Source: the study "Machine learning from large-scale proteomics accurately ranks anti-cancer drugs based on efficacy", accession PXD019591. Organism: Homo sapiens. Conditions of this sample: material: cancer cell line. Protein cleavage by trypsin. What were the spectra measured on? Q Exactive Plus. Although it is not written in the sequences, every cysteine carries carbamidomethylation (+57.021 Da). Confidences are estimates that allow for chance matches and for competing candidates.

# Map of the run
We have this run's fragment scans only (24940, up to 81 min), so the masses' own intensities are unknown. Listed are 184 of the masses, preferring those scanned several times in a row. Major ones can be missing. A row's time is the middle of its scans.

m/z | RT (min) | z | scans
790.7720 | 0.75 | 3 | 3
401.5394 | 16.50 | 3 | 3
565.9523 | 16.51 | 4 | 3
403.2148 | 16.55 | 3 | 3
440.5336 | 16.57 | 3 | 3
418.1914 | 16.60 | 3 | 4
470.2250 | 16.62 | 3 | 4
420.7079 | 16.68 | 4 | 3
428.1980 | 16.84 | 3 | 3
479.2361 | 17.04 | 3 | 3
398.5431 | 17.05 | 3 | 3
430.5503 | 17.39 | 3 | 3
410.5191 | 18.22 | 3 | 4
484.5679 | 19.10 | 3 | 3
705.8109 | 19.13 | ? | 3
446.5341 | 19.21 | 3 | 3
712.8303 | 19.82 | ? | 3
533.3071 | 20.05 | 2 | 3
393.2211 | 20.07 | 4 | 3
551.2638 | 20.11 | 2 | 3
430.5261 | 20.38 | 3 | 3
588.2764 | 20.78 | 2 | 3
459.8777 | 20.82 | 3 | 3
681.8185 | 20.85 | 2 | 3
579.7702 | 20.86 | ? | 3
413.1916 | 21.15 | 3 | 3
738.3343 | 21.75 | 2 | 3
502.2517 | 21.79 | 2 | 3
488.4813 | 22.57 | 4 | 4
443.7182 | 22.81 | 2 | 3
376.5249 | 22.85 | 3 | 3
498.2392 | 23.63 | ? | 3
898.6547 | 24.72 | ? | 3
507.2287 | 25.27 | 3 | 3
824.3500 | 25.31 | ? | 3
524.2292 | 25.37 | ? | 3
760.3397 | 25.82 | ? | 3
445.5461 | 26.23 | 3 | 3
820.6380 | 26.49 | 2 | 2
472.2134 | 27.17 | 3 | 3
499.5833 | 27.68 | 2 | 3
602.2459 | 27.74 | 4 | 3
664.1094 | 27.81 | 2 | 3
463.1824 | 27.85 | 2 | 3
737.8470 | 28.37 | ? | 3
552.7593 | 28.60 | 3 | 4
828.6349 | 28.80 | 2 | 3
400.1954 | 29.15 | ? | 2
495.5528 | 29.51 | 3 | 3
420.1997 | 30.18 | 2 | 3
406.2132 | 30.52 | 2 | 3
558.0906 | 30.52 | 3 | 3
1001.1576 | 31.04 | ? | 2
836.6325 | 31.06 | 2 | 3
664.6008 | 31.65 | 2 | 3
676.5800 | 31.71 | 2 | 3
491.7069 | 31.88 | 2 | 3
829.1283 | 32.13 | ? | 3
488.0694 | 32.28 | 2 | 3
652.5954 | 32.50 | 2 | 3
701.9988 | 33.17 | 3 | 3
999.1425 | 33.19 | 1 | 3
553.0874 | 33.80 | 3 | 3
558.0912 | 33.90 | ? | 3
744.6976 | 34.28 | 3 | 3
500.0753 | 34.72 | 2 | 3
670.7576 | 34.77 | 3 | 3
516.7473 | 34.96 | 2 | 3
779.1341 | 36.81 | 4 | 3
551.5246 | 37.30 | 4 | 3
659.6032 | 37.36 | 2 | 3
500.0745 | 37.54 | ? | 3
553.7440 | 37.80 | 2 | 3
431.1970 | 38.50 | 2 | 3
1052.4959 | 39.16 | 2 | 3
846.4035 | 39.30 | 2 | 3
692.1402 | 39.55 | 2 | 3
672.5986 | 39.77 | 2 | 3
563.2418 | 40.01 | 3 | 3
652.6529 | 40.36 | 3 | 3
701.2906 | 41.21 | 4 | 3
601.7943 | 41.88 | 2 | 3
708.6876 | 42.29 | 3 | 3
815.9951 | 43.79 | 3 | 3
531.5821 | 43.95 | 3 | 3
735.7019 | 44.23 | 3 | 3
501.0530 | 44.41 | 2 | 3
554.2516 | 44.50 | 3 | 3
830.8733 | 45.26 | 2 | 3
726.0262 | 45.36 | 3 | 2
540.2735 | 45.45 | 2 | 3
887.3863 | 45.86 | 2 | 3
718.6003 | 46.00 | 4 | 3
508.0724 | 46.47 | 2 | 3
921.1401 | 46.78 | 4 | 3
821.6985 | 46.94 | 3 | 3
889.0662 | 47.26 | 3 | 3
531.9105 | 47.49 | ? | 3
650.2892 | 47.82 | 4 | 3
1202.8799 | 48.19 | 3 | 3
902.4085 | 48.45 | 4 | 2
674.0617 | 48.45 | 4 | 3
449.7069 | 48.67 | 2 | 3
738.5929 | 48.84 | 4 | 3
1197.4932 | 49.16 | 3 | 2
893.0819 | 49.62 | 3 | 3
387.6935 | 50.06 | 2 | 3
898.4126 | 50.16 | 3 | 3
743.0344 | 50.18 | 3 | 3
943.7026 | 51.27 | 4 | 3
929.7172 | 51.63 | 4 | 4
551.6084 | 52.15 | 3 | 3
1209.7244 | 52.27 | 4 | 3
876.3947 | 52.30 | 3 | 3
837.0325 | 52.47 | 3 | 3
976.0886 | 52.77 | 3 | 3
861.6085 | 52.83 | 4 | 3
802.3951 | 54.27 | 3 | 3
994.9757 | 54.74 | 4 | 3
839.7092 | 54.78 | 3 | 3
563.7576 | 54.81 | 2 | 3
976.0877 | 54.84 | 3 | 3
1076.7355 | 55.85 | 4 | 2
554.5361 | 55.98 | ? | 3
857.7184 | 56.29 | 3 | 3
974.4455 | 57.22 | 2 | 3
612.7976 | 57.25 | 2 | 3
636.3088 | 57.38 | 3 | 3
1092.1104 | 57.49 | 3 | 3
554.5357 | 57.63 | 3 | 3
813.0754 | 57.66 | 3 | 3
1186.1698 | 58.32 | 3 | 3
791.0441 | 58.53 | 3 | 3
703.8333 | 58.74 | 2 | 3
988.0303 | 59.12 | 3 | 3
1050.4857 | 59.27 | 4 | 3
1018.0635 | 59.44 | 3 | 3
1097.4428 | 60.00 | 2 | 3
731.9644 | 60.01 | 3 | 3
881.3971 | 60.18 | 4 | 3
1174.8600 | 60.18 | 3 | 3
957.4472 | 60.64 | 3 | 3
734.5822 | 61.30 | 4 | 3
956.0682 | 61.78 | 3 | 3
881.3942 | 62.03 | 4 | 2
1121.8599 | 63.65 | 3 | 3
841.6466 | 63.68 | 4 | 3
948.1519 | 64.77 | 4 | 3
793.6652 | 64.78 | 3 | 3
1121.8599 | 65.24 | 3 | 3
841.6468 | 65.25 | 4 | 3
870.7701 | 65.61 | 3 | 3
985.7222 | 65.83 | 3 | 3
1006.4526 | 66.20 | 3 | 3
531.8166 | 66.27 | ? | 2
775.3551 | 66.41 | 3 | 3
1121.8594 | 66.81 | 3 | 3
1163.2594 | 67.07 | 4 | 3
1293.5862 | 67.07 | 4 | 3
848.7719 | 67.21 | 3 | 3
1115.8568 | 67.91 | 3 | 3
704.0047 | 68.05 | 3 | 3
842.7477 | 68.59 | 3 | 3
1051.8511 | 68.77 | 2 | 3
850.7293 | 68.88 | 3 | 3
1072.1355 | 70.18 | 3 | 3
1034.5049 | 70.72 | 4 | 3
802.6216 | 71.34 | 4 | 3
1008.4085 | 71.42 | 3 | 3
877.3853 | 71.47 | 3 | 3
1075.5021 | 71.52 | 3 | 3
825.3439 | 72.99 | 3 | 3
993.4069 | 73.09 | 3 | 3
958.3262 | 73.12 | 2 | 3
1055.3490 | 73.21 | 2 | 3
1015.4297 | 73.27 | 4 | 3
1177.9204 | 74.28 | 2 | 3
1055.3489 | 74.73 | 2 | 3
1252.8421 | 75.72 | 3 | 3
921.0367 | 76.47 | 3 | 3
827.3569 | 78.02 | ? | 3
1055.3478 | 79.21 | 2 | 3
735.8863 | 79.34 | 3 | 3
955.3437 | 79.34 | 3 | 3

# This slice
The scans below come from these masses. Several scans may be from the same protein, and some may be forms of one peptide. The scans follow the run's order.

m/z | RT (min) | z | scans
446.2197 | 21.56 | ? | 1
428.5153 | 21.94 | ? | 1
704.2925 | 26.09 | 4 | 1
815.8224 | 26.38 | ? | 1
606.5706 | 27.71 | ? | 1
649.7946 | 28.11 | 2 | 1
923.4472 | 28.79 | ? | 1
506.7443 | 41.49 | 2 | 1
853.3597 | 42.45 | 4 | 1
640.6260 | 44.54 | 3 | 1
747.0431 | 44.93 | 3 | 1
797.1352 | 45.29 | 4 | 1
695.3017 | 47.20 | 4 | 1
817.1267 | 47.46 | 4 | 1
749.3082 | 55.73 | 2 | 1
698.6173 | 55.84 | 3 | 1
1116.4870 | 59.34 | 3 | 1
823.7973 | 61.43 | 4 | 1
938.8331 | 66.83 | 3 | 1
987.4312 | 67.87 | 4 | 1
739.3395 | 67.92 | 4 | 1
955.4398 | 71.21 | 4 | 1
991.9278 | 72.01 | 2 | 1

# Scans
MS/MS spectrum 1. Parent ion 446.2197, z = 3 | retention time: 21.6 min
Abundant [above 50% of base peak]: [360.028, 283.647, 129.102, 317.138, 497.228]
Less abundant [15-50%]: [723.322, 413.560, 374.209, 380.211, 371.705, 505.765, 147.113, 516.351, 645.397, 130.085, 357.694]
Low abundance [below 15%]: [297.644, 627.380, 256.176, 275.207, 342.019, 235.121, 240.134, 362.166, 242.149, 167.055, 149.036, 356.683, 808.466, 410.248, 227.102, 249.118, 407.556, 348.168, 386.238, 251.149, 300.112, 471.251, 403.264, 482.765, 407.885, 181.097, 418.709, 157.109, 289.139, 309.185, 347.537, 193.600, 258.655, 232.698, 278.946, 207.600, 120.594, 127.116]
Suggested sequence: RCPT[+79.9663]PEIQKK [high, 99%]
Protein: Ubiquitin carboxyl-terminal hydrolase 8 (USP8, P40818)
Peaks accounted for:
ion	m/z
y1	147.11
y2	275.21
y3	403.26
y4	516.35
y5	645.40
b2	317.14
b3 2+	207.60
y1-H2O	129.10
y1-NH3	130.09
y3-NH3	386.24
y5-H2O	627.38
b2-NH3	300.11
b4-H3PO4	497.23
b4-H3PO4 2+	249.12
b5-H3PO4 2+	297.64
b6-H3PO4	723.32
b6-H3PO4 2+	362.17
b7-H3PO4 2+	418.71
a2	289.14
prec-H3PO4 3+	413.56

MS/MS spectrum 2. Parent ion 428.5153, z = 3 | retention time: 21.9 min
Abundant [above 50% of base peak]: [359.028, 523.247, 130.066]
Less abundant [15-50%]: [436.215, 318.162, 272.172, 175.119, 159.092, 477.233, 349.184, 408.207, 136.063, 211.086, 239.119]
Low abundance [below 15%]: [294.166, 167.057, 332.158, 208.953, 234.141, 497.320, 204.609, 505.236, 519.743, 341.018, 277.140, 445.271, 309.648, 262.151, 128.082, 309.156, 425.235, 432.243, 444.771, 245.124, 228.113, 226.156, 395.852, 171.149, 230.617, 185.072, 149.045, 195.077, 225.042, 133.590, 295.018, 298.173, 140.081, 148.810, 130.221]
Suggested sequence: RHNS[+79.9663]WSSSSR [high, 99%]
Protein: Enhancer of mRNA-decapping protein 3 (EDC3, Q96F86)
Peaks accounted for:
ion	m/z
y1	175.12
y2	262.15
y3	349.18
y4	436.22
y5	523.25
b2	294.17
b3	408.21
b3 2+	204.61
y2-NH3	245.12
y3-NH3	332.16
y5-H2O	505.24
b2-NH3	277.14
b4-H3PO4	477.23
b4-H3PO4 2+	239.12
prec-H3PO4 3+	395.85
imm(W)	159.09

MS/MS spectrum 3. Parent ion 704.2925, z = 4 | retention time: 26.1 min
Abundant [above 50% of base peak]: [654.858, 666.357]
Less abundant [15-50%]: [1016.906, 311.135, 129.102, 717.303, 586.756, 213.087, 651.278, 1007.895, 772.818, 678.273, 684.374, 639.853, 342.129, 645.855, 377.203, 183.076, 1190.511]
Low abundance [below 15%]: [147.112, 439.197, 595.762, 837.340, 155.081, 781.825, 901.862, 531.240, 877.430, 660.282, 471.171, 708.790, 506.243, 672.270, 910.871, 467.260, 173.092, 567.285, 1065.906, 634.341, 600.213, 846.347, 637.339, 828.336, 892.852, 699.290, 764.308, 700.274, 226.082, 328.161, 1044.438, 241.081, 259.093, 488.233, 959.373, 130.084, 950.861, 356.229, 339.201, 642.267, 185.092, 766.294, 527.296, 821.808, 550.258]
Suggested sequence: EAQQKVPDEEENEES[+79.9663]DNEKETEK [high, 99%]
Protein: DNA topoisomerase 2-alpha (TOP2A, P11388)
Peaks accounted for:
ion	m/z
y1	147.11
y3	377.20
y4	506.24
y5	634.34
y7	877.43
y12 2+	766.29
y17 2+	1065.91
b6	684.37
y1-H2O	129.10
y1-NH3	130.08
y4-H2O	488.23
y9-H3PO4 2+	531.24
y10-H3PO4	1190.51
y10-H3PO4 2+	595.76
y11-H3PO4 2+	660.28
y11-H2O 2+	700.27
y12-H3PO4 2+	717.30
y13-H3PO4 2+	781.83
y13-H2O 2+	821.81
y14-H3PO4 2+	846.35
y15-H3PO4 2+	910.87
y15-H2O 2+	950.86
y17-H3PO4 2+	1016.91
b2-H2O	183.08
b3-H2O	311.14
b4-H2O	439.20
b5-H2O	567.29
b6-H2O	666.36
a2	173.09
internal PD-CO	185.09
internal PD	213.09
internal EE-H2O	241.08
internal EE	259.09
internal AQQ	328.16
internal PDE	342.13
internal QKV	356.23
internal PDEE	471.17
internal PDEEE	600.21

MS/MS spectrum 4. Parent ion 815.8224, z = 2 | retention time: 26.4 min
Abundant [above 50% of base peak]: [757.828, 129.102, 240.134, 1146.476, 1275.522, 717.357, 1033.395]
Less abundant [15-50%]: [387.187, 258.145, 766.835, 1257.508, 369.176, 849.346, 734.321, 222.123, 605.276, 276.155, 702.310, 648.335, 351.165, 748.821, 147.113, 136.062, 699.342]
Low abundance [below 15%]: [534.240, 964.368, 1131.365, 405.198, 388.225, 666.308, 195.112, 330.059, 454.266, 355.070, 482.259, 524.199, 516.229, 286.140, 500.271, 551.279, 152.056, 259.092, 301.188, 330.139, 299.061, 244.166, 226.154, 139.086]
Suggested sequence: EKEIS[+79.9663]DDEAEEEK [high, 99%]
Protein: Heat shock protein HSP 90-beta (HSP90AB1, P08238)
Peaks accounted for:
ion	m/z
y1	147.11
y2	276.16
y3	405.20
y4	534.24
y5	605.28
y6	734.32
y7	849.35
y8	964.37
y9	1131.37
b2	258.15
b3	387.19
b4	500.27
y1-H2O	129.10
y4-H2O	516.23
y9-H3PO4	1033.40
y10-H3PO4	1146.48
y11-H3PO4	1275.52
y12-H3PO4 2+	702.31
b2-H2O	240.13
b3-H2O	369.18
b4-H2O	482.26
b11-H3PO4	1257.51
prec-H3PO4 2+	766.84
internal EE	259.09

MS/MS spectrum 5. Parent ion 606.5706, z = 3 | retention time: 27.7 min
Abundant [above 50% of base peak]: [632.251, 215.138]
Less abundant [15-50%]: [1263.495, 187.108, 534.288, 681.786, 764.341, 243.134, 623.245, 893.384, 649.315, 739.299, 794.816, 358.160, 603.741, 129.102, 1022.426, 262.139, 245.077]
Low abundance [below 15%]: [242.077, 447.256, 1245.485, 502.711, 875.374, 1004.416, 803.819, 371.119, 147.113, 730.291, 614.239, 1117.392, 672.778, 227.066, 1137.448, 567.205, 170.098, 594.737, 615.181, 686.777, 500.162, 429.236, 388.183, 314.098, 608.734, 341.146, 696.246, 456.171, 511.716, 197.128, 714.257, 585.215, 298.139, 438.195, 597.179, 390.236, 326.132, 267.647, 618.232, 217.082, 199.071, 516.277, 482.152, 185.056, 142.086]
Suggested sequence: IEDVGS[+79.9663]DEEDDSGKDK [high, 99%]
Protein: Heat shock protein HSP 90-beta (HSP90AB1, P08238) (or a close relative)
Peaks accounted for:
ion	m/z
y1	147.11
y2	262.14
y3	390.24
y4	447.26
y5	534.29
y5 2+	267.65
y6	649.32
y7	764.34
y8	893.38
y9	1022.43
y9 2+	511.72
y10	1137.45
b2	243.13
b3	358.16
y1-H2O	129.10
y3-NH3 2+	187.11
y5-H2O	516.28
y8-H2O	875.37
y8-H2O 2+	438.20
y9-H2O	1004.42
y9-H2O 2+	502.71
y11-H3PO4 2+	603.74
y12-H3PO4	1263.50
y12-H3PO4 2+	632.25
y13-H3PO4 2+	681.79
y14-H3PO4 2+	739.30
y15-H3PO4 2+	803.82
a2	215.14
internal ED-CO	217.08
internal ED-H2O	227.07
internal ED	245.08
internal DSGK	388.18

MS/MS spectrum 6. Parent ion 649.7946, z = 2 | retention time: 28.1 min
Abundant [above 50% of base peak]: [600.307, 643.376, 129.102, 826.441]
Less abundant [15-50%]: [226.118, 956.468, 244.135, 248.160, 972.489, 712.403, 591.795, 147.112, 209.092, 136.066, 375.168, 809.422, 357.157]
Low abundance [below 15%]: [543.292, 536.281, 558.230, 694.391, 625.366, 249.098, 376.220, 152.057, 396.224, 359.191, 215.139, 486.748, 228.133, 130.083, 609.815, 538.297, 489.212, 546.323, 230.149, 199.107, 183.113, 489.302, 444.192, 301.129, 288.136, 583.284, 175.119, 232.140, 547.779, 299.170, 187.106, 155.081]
Suggested sequence: DKMNS[+79.9663]PGLQTK [high, 99%]
Protein: Citron Rho-interacting kinase (CIT, O14578)
Peaks accounted for:
ion	m/z
y1	147.11
y2	248.16
y3	376.22
y4	489.30
y5	546.32
y6	643.38
b3	375.17
b4	489.21
y1-H2O	129.10
y2-H2O	230.15
y3-NH3	359.19
y6-H2O	625.37
y7-H3PO4	712.40
y8-H3PO4	826.44
y10-H3PO4 2+	543.29
b2-H2O	226.12
b3-H2O	357.16
b5-H3PO4	558.23
internal PG	155.08
internal GLQ	299.17
internal PGLQ	396.22

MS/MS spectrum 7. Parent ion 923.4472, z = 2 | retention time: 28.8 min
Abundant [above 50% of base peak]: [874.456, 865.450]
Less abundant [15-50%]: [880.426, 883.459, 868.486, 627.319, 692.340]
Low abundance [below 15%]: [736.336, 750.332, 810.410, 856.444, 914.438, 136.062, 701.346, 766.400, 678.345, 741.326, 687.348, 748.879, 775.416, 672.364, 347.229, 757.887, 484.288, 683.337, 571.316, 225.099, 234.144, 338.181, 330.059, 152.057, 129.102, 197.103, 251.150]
Suggested sequence: SANPTRPSS[+79.9663]PVTSHISK [medium, 80%] or SANPTRPS[+79.9663]SPVTSHISK [very low, 10%]
These differ only in where the modification sits.
Protein: Ubiquitin carboxyl-terminal hydrolase BAP1 (BAP1, Q92560)
Peaks accounted for (first sequence):
ion	m/z
y2	234.14
y3	347.23
y4	484.29
y5	571.32
y6	672.36
y8	868.49
b6	627.32
b14 2+	750.33
y1-H2O	129.10
b9-H3PO4	880.43
b14-H3PO4 2+	701.35
b14-H2O 2+	741.33
b15-H3PO4 2+	757.89
prec-H3PO4 2+	874.46
prec-H2O 2+	914.44
internal SH-CO	197.10
internal SH	225.10
internal HI	251.15
internal SHI	338.18

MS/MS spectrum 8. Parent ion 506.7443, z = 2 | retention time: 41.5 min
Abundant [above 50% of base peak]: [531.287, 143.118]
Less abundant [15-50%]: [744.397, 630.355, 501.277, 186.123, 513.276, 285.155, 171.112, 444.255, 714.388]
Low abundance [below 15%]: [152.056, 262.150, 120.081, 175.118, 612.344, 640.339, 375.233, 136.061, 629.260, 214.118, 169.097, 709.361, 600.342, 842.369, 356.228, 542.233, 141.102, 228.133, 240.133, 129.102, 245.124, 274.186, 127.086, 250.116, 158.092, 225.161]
Suggested sequence: GLNVSS[+79.9663]ISR [high, 98%]
Protein: SAP domain-containing ribonucleoprotein (SARNP, P82979)
Peaks accounted for:
ion	m/z
y1	175.12
y2	262.15
y3	375.23
y4	542.23
y5	629.26
y7	842.37
b2	171.11
b3	285.16
y1-NH3	158.09
y2-NH3	245.12
y4-H3PO4	444.26
y5-H3PO4	531.29
y6-H3PO4	630.36
y7-H3PO4	744.40
a2	143.12
internal NV-CO	186.12
internal NV	214.12
internal LN	228.13

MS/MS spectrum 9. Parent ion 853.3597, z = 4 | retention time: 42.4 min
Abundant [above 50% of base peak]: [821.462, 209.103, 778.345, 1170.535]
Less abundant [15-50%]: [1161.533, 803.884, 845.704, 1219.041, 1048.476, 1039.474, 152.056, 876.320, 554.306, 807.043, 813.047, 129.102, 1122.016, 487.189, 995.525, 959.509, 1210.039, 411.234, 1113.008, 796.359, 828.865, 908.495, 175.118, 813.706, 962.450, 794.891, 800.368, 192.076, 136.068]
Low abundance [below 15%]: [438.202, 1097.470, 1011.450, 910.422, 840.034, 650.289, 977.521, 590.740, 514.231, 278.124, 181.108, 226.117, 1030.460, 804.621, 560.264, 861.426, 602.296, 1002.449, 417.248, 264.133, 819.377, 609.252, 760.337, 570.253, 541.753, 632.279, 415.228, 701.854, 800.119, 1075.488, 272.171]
Suggested sequence: AHS[+79.9663]EKDQPPFGDSDDSVEADKS[+79.9663]SPGIHLER [medium, 80%] or AHS[+79.9663]EKDQPPFGDSDDSVEADKSS[+79.9663]PGIHLER [very low, 15%] or AHS[+79.9663]EKDQPPFGDSDDS[+79.9663]VEADKSSPGIHLER [very low, 5%]
These differ only in where the modification sits.
Protein: Mediator of DNA damage checkpoint protein 1 (MDC1, Q14676)
Peaks accounted for (first sequence):
ion	m/z
y1	175.12
y3	417.25
y4	554.31
y7	821.46
y7 2+	411.23
y8	908.50
y9	1075.49
y10 2+	602.30
y16 2+	910.42
y18 2+	1011.45
y20 2+	1097.47
y23 3+	845.70
b2	209.10
b7	876.32
b8 2+	487.19
b10 2+	609.25
y9-H3PO4	977.52
y14-H2O 2+	800.37
y16-H3PO4 2+	861.43
y18-H3PO4 2+	962.45
y18-H2O 2+	1002.45
y20-H3PO4 2+	1048.48
y21-H3PO4 2+	1122.02
y22-H3PO4 2+	1170.54
b3-H3PO4	278.12
b6-H3PO4	650.29
b7-H3PO4	778.35
b8-H3PO4 2+	438.20
b10-H3PO4 2+	560.26
a2	181.11
prec-H3PO4 4+	828.87
internal QP	226.12
internal PPFGD	514.23

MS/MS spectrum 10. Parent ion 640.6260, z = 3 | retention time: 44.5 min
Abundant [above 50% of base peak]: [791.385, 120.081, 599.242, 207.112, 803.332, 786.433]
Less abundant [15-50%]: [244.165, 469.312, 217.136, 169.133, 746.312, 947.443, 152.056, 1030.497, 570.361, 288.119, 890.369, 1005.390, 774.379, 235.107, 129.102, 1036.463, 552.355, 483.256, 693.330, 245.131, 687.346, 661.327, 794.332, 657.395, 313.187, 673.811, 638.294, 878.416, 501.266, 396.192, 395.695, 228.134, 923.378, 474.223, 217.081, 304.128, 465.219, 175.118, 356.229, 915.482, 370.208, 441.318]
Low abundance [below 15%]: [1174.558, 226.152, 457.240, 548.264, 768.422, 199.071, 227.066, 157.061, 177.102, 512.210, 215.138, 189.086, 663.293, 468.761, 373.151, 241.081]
Suggested sequence: KGGLLTSEEDSGFSTS[+79.9663]PK [high, 98%]
Protein: Zinc finger protein 148 (ZNF148, Q9UQR1)
Peaks accounted for:
ion	m/z
y2	244.17
y4	512.21
y5	599.24
y6	746.31
y7	803.33
y8	890.37
y9	1005.39
b4	356.23
b5	469.31
b6	570.36
b7	657.40
b8	786.43
b9	915.48
b10	1030.50
b12	1174.56
y1-H2O	129.10
y3-H3PO4	313.19
y5-H3PO4	501.27
y10-H3PO4	1036.46
b5-H2O 2+	226.15
b6-H2O	552.36
b8-H2O	768.42
a5	441.32
internal TS	189.09
internal SE-H2O	199.07
internal FS-CO	207.11
internal LT	215.14
internal SE	217.08
internal GGL	228.13
internal FS	235.11
imm(F)	120.08

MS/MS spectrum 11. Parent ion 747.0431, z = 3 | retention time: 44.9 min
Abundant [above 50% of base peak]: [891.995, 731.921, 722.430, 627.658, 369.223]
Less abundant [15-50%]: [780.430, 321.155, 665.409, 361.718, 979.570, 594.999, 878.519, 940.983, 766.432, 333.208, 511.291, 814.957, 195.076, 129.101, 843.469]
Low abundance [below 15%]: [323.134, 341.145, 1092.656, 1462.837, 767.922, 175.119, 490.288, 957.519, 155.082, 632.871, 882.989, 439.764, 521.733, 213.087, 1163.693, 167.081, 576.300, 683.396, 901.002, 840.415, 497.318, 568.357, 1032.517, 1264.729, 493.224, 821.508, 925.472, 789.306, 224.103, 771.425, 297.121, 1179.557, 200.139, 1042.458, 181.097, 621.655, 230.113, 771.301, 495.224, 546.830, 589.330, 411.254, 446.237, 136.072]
Suggested sequence: ETQPGPS[+79.9663]PTTALTGVGPAKPPR [high, 99%]
Protein: Ras-related protein Rab-44 (RAB44, Q7Z6P3)
Peaks accounted for:
ion	m/z
y1	175.12
y3	369.22
y4	497.32
y5	568.36
y6	665.41
y6 2+	333.21
y7	722.43
y7 2+	361.72
y8	821.51
y8 2+	411.25
y9	878.52
y9 2+	439.76
y10	979.57
y10 2+	490.29
y11	1092.66
y11 2+	546.83
y12	1163.69
y13	1264.73
y13 2+	632.87
y14 2+	683.40
y15	1462.84
y15 2+	731.92
y19 2+	940.98
y19 3+	627.66
y16-H3PO4 2+	766.43
y17-H3PO4 2+	814.96
y18-H3PO4 2+	843.47
y19-H3PO4 2+	892.00
b2-H2O	213.09
b3-H2O	341.15
b5-H2O	495.22
internal PG	155.08
internal AK	200.14
internal TQ	230.11

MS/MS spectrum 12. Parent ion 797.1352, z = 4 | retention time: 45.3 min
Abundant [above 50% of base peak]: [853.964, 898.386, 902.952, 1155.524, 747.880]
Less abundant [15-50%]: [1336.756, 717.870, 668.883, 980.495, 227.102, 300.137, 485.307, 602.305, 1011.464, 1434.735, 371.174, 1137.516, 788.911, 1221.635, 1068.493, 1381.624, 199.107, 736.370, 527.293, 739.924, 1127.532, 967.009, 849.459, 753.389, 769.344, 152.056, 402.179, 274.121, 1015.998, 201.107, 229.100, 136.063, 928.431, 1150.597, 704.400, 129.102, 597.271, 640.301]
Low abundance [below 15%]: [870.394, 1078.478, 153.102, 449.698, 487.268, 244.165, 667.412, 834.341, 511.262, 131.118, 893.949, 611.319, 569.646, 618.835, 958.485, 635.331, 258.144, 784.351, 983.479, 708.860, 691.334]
Suggested sequence: ARGPEEEEIGSPEPMAAPASASQKLS[+79.9663]PLQK [medium, 75%] or ARGPEEEEIGSPEPMAAPAS[+79.9663]ASQKLSPLQK [very low, 5%] or something else [very low, 20%]
These differ only in where the modification sits.
Protein: Kinesin-like protein KIF22 (KIF22, Q14807)
Peaks accounted for (first sequence):
ion	m/z
y4	485.31
y13	1434.74
y13 2+	717.87
y14 2+	753.39
y15 2+	788.91
y17 2+	902.95
y17 3+	602.31
y19 2+	1016.00
b5	511.26
b6	640.30
b7	769.34
b8	898.39
b8 2+	449.70
b9	1011.46
b10	1068.49
b11	1155.52
b13	1381.62
y1-H2O	129.10
y2-NH3	258.14
y6-H3PO4	667.41
y13-H3PO4	1336.76
y13-H3PO4 2+	668.88
y13-H2O 2+	708.86
y14-H3PO4 2+	704.40
y15-H3PO4 2+	739.92
y17-H3PO4 2+	853.96
y17-H2O 2+	893.95
y19-H3PO4 2+	967.01
b11-H2O	1137.52
a8	870.39
a9	983.48
a11	1127.53
internal PE-CO	199.11
internal PM-CO	201.11
internal PE	227.10
internal PM	229.10
internal MAA	274.12
internal PMA	300.14
internal PMAA	371.17
internal PEPMAA	597.27

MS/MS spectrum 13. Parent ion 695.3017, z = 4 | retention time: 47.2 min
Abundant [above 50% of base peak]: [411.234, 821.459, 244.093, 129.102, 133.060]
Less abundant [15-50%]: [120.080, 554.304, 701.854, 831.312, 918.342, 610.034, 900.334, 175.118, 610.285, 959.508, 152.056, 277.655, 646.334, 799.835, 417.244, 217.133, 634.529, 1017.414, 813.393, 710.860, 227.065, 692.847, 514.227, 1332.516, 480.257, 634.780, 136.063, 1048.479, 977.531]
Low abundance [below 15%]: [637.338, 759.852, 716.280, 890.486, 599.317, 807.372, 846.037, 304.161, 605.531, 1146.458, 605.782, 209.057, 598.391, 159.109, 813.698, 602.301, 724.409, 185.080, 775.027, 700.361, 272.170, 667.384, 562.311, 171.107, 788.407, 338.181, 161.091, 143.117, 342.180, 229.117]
Suggested sequence: DQPPFGDSDDSVEADKSS[+79.9663]PGIHLER [fairly high, 95%]
Protein: Mediator of DNA damage checkpoint protein 1 (MDC1, Q14676)
Peaks accounted for:
ion	m/z
y1	175.12
y2	304.16
y3	417.24
y4	554.30
y4 2+	277.66
y5	667.38
y6	724.41
y7	821.46
y7 2+	411.23
y10 2+	602.30
y13 2+	759.85
y23 4+	634.53
b2	244.09
y8-H3PO4	890.49
y12-H3PO4 2+	646.33
y13-H3PO4 2+	710.86
y20-H3PO4 2+	1048.48
b2-NH3	227.07
internal VE	229.12
internal PPF	342.18
internal PPFGD	514.23
imm(F)	120.08
y23 4+ isotope	634.78

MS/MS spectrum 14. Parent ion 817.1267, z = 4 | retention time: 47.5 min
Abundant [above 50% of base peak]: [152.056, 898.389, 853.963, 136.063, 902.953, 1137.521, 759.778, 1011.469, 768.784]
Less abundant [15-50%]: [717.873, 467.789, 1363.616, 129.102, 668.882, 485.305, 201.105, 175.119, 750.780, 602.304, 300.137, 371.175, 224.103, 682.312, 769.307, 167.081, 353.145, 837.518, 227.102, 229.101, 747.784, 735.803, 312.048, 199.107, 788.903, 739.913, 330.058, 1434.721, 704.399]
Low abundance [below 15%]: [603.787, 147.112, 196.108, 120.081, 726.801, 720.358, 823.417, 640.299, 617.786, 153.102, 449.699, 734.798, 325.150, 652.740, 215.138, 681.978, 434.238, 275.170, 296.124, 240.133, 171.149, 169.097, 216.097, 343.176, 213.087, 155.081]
Suggested sequence: ARGPEEEEIGS[+79.9663]PEPMAAPASASQKLS[+79.9663]PLQK [low, 50%] or ARGPEEEEIGS[+79.9663]PEPMAAPAS[+79.9663]ASQKLSPLQK [very low, 25%] or ARGPEEEEIGS[+79.9663]PEPMAAPASAS[+79.9663]QKLSPLQK [very low, 15%]
These differ only in where the modification sits.
Protein: Kinesin-like protein KIF22 (KIF22, Q14807)
Peaks accounted for (first sequence):
ion	m/z
y1	147.11
y2	275.17
y4	485.31
y13	1434.72
y13 2+	717.87
y15 2+	788.90
y17 2+	902.95
y17 3+	602.30
b6	640.30
b8	898.39
b8 2+	449.70
b9	1011.47
y1-H2O	129.10
y13-H3PO4 2+	668.88
y14-H3PO4 2+	704.40
y15-H3PO4 2+	739.91
y17-H3PO4 2+	853.96
b11-H3PO4	1137.52
b12-H3PO4 2+	617.79
b13-H3PO4	1363.62
b13-H3PO4 2+	682.31
internal GP	155.08
internal AP	169.10
internal PE-CO	199.11
internal PM-CO	201.11
internal SQ	216.10
internal PE	227.10
internal PM	229.10
internal AAP	240.13
internal PMA	300.14
internal PMAA	371.18

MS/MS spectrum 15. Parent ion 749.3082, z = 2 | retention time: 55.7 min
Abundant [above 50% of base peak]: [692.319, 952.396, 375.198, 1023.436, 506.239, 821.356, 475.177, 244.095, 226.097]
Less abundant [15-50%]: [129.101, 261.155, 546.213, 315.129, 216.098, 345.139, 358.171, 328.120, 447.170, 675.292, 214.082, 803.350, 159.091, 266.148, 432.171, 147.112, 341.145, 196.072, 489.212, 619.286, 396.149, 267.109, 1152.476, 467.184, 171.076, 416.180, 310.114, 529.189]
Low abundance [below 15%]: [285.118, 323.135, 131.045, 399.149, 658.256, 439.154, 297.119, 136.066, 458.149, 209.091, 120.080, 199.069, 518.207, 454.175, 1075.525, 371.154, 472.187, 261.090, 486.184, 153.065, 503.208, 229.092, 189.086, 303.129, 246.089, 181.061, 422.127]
Suggested sequence: [+43.0058]-STNEAMEWMNNK [medium, 80%] or something else [very low, 20%]
Protein: Heat shock 70 kDa protein 4 (HSPA4, P34932), if the peptide is right
Peaks accounted for:
ion	m/z
y1	147.11
y2	261.16
y3	375.20
y4	506.24
y5	692.32
y6	821.36
y7	952.40
y8	1023.44
y9	1152.48
b1	131.05
b4	475.18
b5	546.21
y1-H2O	129.10
y3-NH3	358.17
y4-NH3	489.21
y5-NH3	675.29
y6-H2O	803.35
b2-H2O	214.08
b4-NH3	458.15
b5-NH3	529.19
internal TN	216.10
internal NN	229.09
internal MN	246.09
internal ME	261.09
internal NEA-H2O	297.12
internal NEA	315.13
internal TNE	345.14
internal TNEA	416.18
internal WMN	432.17
internal MEW	447.17
internal AMEW	518.21
imm(W)	159.09

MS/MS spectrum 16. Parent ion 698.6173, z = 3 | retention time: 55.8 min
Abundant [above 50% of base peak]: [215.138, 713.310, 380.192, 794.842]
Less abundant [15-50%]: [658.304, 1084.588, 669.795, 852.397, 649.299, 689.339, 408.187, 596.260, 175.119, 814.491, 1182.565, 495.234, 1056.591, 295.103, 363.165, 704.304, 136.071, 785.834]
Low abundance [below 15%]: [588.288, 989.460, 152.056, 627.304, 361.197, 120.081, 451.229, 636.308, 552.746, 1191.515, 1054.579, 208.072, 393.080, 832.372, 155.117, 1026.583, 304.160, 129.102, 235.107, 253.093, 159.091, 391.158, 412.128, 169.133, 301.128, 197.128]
Suggested sequence: [-17.0265]-QNS[+79.9663]LYSFSDHYTHFER [high, 99%]
Protein: Coiled-coil domain-containing protein 82 (CCDC82, Q8N4S0)
Peaks accounted for:
ion	m/z
y1	175.12
y2	304.16
y3	451.23
y4	588.29
y5	689.34
y6	852.40
y7	989.46
y7 2+	495.23
y8 2+	552.75
y9	1191.52
y9 2+	596.26
y10 2+	669.80
y11 2+	713.31
y12 2+	794.84
b3	393.08
y11-H2O 2+	704.30
y12-H2O 2+	785.83
b2-H2O	208.07
b3-H3PO4	295.10
b4-H3PO4	408.19
internal SF	235.11
internal DH	253.09
internal HY	301.13
imm(F)	120.08

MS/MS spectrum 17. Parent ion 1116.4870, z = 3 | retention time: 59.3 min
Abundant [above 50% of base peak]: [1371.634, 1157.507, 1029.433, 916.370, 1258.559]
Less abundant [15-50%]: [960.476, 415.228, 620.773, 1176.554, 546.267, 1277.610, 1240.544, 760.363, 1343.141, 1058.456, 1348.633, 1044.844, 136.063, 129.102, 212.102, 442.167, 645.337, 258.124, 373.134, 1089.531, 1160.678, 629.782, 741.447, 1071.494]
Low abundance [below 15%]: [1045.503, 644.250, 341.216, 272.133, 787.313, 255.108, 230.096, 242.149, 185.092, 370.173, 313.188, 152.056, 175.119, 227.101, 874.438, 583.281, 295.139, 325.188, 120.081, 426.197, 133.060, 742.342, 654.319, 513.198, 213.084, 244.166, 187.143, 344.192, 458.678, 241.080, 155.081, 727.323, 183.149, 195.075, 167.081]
Suggested sequence: DRPSESDELQTIQEDSAATSESLDVMAS[+79.9663]QK [high, 99%]
Protein: Myelin basic protein (MBP, P02686)
Peaks accounted for:
ion	m/z
y3	442.17
y4	513.20
y5	644.25
y9	1058.46
b2	272.13
b7	787.31
b8	916.37
b8 2+	458.68
b9	1029.43
b10	1157.51
b11	1258.56
b11 2+	629.78
b12	1371.63
y1-H2O	129.10
y3-H3PO4	344.19
y4-H3PO4	415.23
y5-H3PO4	546.27
y6-H3PO4	645.34
y7-H3PO4	760.36
y9-H3PO4	960.48
y10-H3PO4	1089.53
y11-H3PO4	1176.55
y12-H3PO4	1277.61
y13-H3PO4	1348.63
b2-NH3	255.11
b11-H2O	1240.54
b11-H2O 2+	620.77
internal PS-H2O	167.08
internal PS	185.09
internal LQ	242.15
internal QED	373.13

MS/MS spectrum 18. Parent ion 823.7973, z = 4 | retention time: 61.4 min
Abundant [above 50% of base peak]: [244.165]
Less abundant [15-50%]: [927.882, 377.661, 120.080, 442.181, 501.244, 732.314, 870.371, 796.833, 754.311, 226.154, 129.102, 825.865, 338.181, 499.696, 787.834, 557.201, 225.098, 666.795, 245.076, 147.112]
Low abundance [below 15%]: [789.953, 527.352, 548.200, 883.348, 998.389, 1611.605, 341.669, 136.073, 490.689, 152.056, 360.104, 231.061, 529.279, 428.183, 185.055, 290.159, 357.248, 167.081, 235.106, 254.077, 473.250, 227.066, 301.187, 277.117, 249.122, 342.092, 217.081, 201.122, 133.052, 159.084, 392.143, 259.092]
Suggested sequence: HSIYS[+79.9663]S[+79.9663]DEDDEDFEMCDHDYDGLLPK [fairly high, 90%]
Protein: Transcriptional activator Myb (MYB, P10242)
Peaks accounted for:
ion	m/z
y1	147.11
y2	244.17
y3	357.25
y5	527.35
y11 2+	666.80
y12 2+	732.31
y13 2+	796.83
y14 2+	870.37
y15 2+	927.88
b2	225.10
b3	338.18
b4	501.24
y1-H2O	129.10
y2-H2O	226.15
y13-H2O 2+	787.83
a4	473.25
internal SI	201.12
internal DE-CO	217.08
internal DE-H2O	227.07
internal DD	231.06
internal DE	245.08
internal FE-CO	249.12
internal FE	277.12
internal DED-H2O	342.09
internal DED	360.10
internal EDF	392.14
imm(F)	120.08

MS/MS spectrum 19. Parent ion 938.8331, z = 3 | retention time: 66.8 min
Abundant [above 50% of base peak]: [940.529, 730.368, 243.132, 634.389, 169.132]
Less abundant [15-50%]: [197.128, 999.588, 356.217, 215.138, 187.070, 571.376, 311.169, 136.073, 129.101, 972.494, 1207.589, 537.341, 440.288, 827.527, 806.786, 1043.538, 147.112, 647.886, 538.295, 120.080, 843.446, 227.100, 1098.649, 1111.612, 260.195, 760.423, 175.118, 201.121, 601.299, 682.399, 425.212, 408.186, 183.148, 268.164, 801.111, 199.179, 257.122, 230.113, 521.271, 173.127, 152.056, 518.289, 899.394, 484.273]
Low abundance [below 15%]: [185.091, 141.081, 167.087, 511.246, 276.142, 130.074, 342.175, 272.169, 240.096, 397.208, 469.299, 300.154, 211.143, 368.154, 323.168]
Suggested sequence: EGLPVNNIFQQIS[+79.9663]PVVGDKQPTILK [high, 99%]
Protein: Mediator of RNA polymerase II transcription subunit 16 (MED16, Q9Y2X0)
Peaks accounted for:
ion	m/z
y1	147.11
y2	260.20
y5	571.38
y7	827.53
y9	999.59
y10	1098.65
y12 2+	647.89
b2	187.07
b3	300.15
b4	397.21
y1-H2O	129.10
y13-H3PO4 2+	682.40
y15-NH3 2+	843.45
y17-H3PO4 2+	940.53
internal GLP	268.16
internal PVN	311.17
internal NNI	342.18
internal PVNN	425.21
internal PVNNI	538.30
imm(F)	120.08

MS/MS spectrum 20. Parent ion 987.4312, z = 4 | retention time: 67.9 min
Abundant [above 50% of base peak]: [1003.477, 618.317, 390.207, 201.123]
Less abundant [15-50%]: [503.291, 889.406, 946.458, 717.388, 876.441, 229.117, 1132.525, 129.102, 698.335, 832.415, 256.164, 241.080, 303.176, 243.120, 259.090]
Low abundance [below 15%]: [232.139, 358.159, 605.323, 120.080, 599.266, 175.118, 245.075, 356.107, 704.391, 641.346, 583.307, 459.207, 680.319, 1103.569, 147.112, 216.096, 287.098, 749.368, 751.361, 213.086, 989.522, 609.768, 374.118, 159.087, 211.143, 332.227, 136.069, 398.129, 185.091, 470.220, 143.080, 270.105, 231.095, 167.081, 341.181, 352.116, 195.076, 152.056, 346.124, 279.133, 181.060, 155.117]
Suggested sequence: DLETGT[+79.9663]VLFEIAKPCVSDQEEDEEEGGGDVDISAGR [low, 55%] or DLETGTVLFEIAKPCVS[+79.9663]DQEEDEEEGGGDVDISAGR [very low, 30%] or something else [very low, 15%]
These differ only in where the modification sits.
Protein: Protein unc-119 homolog B (UNC119B, A6NIH7)
Peaks accounted for (first sequence):
ion	m/z
y1	175.12
y2	232.14
y3	303.18
y4	390.21
y5	503.29
y6	618.32
y7	717.39
y8	832.42
y10	946.46
y11	1003.48
y12	1132.53
b2	229.12
b3	358.16
b4	459.21
b13 2+	749.37
b6-H3PO4	599.27
b7-H3PO4	698.34
a2	201.12
internal ET-H2O	213.09
internal SAG	216.10
internal ET	231.10
internal EE-H2O	241.08
internal ED	245.08
internal EE	259.09
internal GGGD	287.10
internal EED-H2O	356.11
internal EED	374.12
imm(F)	120.08

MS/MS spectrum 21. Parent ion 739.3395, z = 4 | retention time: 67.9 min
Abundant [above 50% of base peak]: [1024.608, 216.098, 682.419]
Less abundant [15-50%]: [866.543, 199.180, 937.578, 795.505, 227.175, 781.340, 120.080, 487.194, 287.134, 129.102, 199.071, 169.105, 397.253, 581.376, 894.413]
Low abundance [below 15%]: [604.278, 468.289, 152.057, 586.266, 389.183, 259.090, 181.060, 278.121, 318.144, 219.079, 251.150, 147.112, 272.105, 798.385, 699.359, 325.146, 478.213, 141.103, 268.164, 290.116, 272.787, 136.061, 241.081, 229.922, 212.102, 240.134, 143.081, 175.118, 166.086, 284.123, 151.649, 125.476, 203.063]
Suggested sequence: SQASMVINS[+79.9663]DTDDEEEVSAALTLAHLK [low, 50%] or SQASMVINSDT[+79.9663]DDEEEVSAALTLAHLK [very low, 25%] or SQAS[+79.9663]MVINSDTDDEEEVSAALTLAHLK [very low, 15%]
These differ only in where the modification sits.
Protein: Mediator of DNA damage checkpoint protein 1 (MDC1, Q14676)
Peaks accounted for (first sequence):
ion	m/z
y1	147.11
y3	397.25
y4	468.29
y5	581.38
y6	682.42
y7	795.51
y8	866.54
y9	937.58
y10	1024.61
b2	216.10
b3	287.13
b6	604.28
y1-H2O	129.10
b2-NH3	199.07
b5-H2O	487.19
b6-H2O	586.27
b7-H2O	699.36
internal AA	143.08
internal SM	219.08
internal EE-H2O	241.08
internal HL	251.15
internal EE	259.09
internal ASM-H2O	272.11
internal ASM	290.12
internal SMV	318.14
internal ASMV	389.18

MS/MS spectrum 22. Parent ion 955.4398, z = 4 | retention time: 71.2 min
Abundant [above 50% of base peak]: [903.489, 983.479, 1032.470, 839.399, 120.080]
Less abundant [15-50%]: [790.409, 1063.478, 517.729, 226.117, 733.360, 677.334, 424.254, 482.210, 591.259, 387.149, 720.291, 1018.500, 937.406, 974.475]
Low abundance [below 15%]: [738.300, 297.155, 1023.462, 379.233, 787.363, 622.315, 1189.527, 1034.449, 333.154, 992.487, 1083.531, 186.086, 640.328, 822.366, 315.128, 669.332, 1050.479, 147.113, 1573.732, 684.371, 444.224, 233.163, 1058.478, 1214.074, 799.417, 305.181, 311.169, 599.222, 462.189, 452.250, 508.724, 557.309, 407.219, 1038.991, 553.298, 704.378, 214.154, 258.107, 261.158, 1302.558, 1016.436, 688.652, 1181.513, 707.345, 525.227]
Suggested sequence: QIS[+79.9663]ISEPQAFLFGQEPSSDPDGAPRT[+79.9663]PPGVTFSAK [fairly high, 85%] or QISIS[+79.9663]EPQAFLFGQEPSSDPDGAPRT[+79.9663]PPGVTFSAK [very low, 5%]
These differ only in where the modification sits.
Protein: Ras-related protein Rab-44 (RAB44, Q7Z6P3)
Peaks accounted for (first sequence):
ion	m/z
y1	147.11
y3	305.18
y4	452.25
y5	553.30
y9	903.49
y12 2+	669.33
y14 2+	733.36
y16 2+	839.40
y20 2+	1032.47
y20 3+	688.65
y23 2+	1189.53
b6	738.30
b9	1034.45
b10	1181.51
y14-H3PO4 2+	684.37
y16-H3PO4 2+	790.41
y20-H3PO4 2+	983.48
y20-H2O 2+	1023.46
y24-H3PO4 2+	1214.07
b3-H3PO4	311.17
b4-H3PO4	424.25
b5-H2O	591.26
b6-H3PO4	640.33
b6-H2O	720.29
b9-H2O	1016.44
b10-H3PO4	1083.53
a2	214.15
internal GQ	186.09
internal PQ	226.12
internal FL-CO	233.16
internal QE	258.11
internal FL	261.16
internal PQA	297.16
internal GQE	315.13
internal FGQ	333.15
internal PSSD	387.15
internal PQAF	444.22
internal PQAFL	557.31
internal PQAFLF	704.38
imm(F)	120.08

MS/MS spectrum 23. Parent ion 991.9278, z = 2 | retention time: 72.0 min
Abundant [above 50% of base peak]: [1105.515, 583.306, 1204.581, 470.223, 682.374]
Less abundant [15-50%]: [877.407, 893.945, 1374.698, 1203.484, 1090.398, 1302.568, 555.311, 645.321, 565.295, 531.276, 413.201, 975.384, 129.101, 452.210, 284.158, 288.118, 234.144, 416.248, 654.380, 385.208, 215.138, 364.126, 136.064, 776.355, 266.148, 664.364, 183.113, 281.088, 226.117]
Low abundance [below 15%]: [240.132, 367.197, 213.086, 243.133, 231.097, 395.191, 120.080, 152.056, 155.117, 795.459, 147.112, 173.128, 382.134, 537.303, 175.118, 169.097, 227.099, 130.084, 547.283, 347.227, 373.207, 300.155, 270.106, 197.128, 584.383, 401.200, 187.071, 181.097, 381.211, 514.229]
Suggested sequence: S[+79.9663]LTEGLVLDTMNDS[+79.9663]LSK [high, 98%]
Protein: Forkhead box protein M1 (FOXM1, Q08050)
Peaks accounted for:
ion	m/z
y1	147.11
y2	234.14
y3	347.23
y4	514.23
y8	975.38
y9	1090.40
y10	1203.48
y11	1302.57
b2	281.09
b3	382.13
y1-H2O	129.10
y1-NH3	130.08
y4-H3PO4	416.25
y5-H3PO4	531.28
y6-H3PO4	645.32
y7-H3PO4	776.36
y8-H3PO4	877.41
y10-H3PO4	1105.52
y11-H3PO4	1204.58
y13-H3PO4	1374.70
b2-H3PO4	183.11
b3-H3PO4	284.16
b3-H2O	364.13
b4-H3PO4	413.20
b5-H3PO4	470.22
b6-H3PO4	583.31
b7-H3PO4	682.37
b8-H3PO4	795.46
internal EG	187.07
internal LT-H2O	197.13
internal TE-H2O	213.09
internal LT	215.14
internal TE	231.10
internal TEG-H2O	270.11
internal TEG	288.12
internal EGL	300.16
internal LTEG	401.20

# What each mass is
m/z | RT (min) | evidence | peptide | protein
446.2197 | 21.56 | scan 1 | RCPT[+79.9663]PEIQKK | USP8
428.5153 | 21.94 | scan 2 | RHNS[+79.9663]WSSSSR | EDC3
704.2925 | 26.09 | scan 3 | EAQQKVPDEEENEES[+79.9663]DNEKETEK | TOP2A
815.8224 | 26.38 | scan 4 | EKEIS[+79.9663]DDEAEEEK | HSP90AB1
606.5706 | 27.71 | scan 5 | IEDVGS[+79.9663]DEEDDSGKDK | HSP90AB1 (or a close relative)
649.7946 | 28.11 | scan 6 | DKMNS[+79.9663]PGLQTK | CIT
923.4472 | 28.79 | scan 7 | SANPTRPSS[+79.9663]PVTSHISK (site uncertain) | BAP1
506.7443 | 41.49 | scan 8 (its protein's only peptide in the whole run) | GLNVSS[+79.9663]ISR | SARNP (rests on one peptide)
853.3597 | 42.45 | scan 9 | AHS[+79.9663]EKDQPPFGDSDDSVEADKS[+79.9663]SPGIHLER (site uncertain) | MDC1
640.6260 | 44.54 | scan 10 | KGGLLTSEEDSGFSTS[+79.9663]PK | ZNF148
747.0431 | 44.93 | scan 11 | ETQPGPS[+79.9663]PTTALTGVGPAKPPR | RAB44
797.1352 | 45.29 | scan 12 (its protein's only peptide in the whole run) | ARGPEEEEIGSPEPMAAPASASQKLS[+79.9663]PLQK (site uncertain) | KIF22 (rests on one peptide)
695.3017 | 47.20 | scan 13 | DQPPFGDSDDSVEADKSS[+79.9663]PGIHLER | MDC1
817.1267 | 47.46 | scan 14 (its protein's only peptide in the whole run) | ARGPEEEEIGS[+79.9663]PEPMAAPASASQKLS[+79.9663]PLQK (site uncertain) | KIF22 (rests on one peptide)
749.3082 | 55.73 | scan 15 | [+43.0058]-STNEAMEWMNNK (uncertain) | HSPA4, if the peptide is right
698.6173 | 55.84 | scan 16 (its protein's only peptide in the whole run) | [-17.0265]-QNS[+79.9663]LYSFSDHYTHFER | CCDC82 (rests on one peptide)
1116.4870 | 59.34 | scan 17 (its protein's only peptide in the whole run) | DRPSESDELQTIQEDSAATSESLDVMAS[+79.9663]QK | MBP (rests on one peptide)
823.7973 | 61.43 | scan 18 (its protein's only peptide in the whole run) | HSIYS[+79.9663]S[+79.9663]DEDDEDFEMCDHDYDGLLPK | MYB (rests on one peptide)
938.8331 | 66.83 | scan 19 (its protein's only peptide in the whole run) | EGLPVNNIFQQIS[+79.9663]PVVGDKQPTILK | MED16 (rests on one peptide)
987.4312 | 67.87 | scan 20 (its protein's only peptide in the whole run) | DLETGT[+79.9663]VLFEIAKPCVSDQEEDEEEGGGDVDISAGR (site uncertain) | UNC119B (rests on one peptide)
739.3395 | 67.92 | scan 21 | SQASMVINS[+79.9663]DTDDEEEVSAALTLAHLK (site uncertain) | MDC1
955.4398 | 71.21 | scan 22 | QIS[+79.9663]ISEPQAFLFGQEPSSDPDGAPRT[+79.9663]PPGVTFSAK (site uncertain) | RAB44
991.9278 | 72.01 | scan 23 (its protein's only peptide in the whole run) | S[+79.9663]LTEGLVLDTMNDS[+79.9663]LSK | FOXM1 (rests on one peptide)

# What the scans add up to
- Scans 4 and 5: 2 peptides of Heat shock protein HSP 90-beta (HSP90AB1, P08238). These scans cover residues 222-234 and 250-265 of its 724 residues. 1 of the peptides could also come from a close relative.
- Scans 9, 13 and 21: 3 peptides of Mediator of DNA damage checkpoint protein 1 (MDC1, Q14676). These scans cover residues 394-420 and 483-512 of its 2089 residues.
- Scans 11 and 22: 2 peptides of Ras-related protein Rab-44 (RAB44, Q7Z6P3). These scans cover residues 409-443 and 563-584 of its 1021 residues.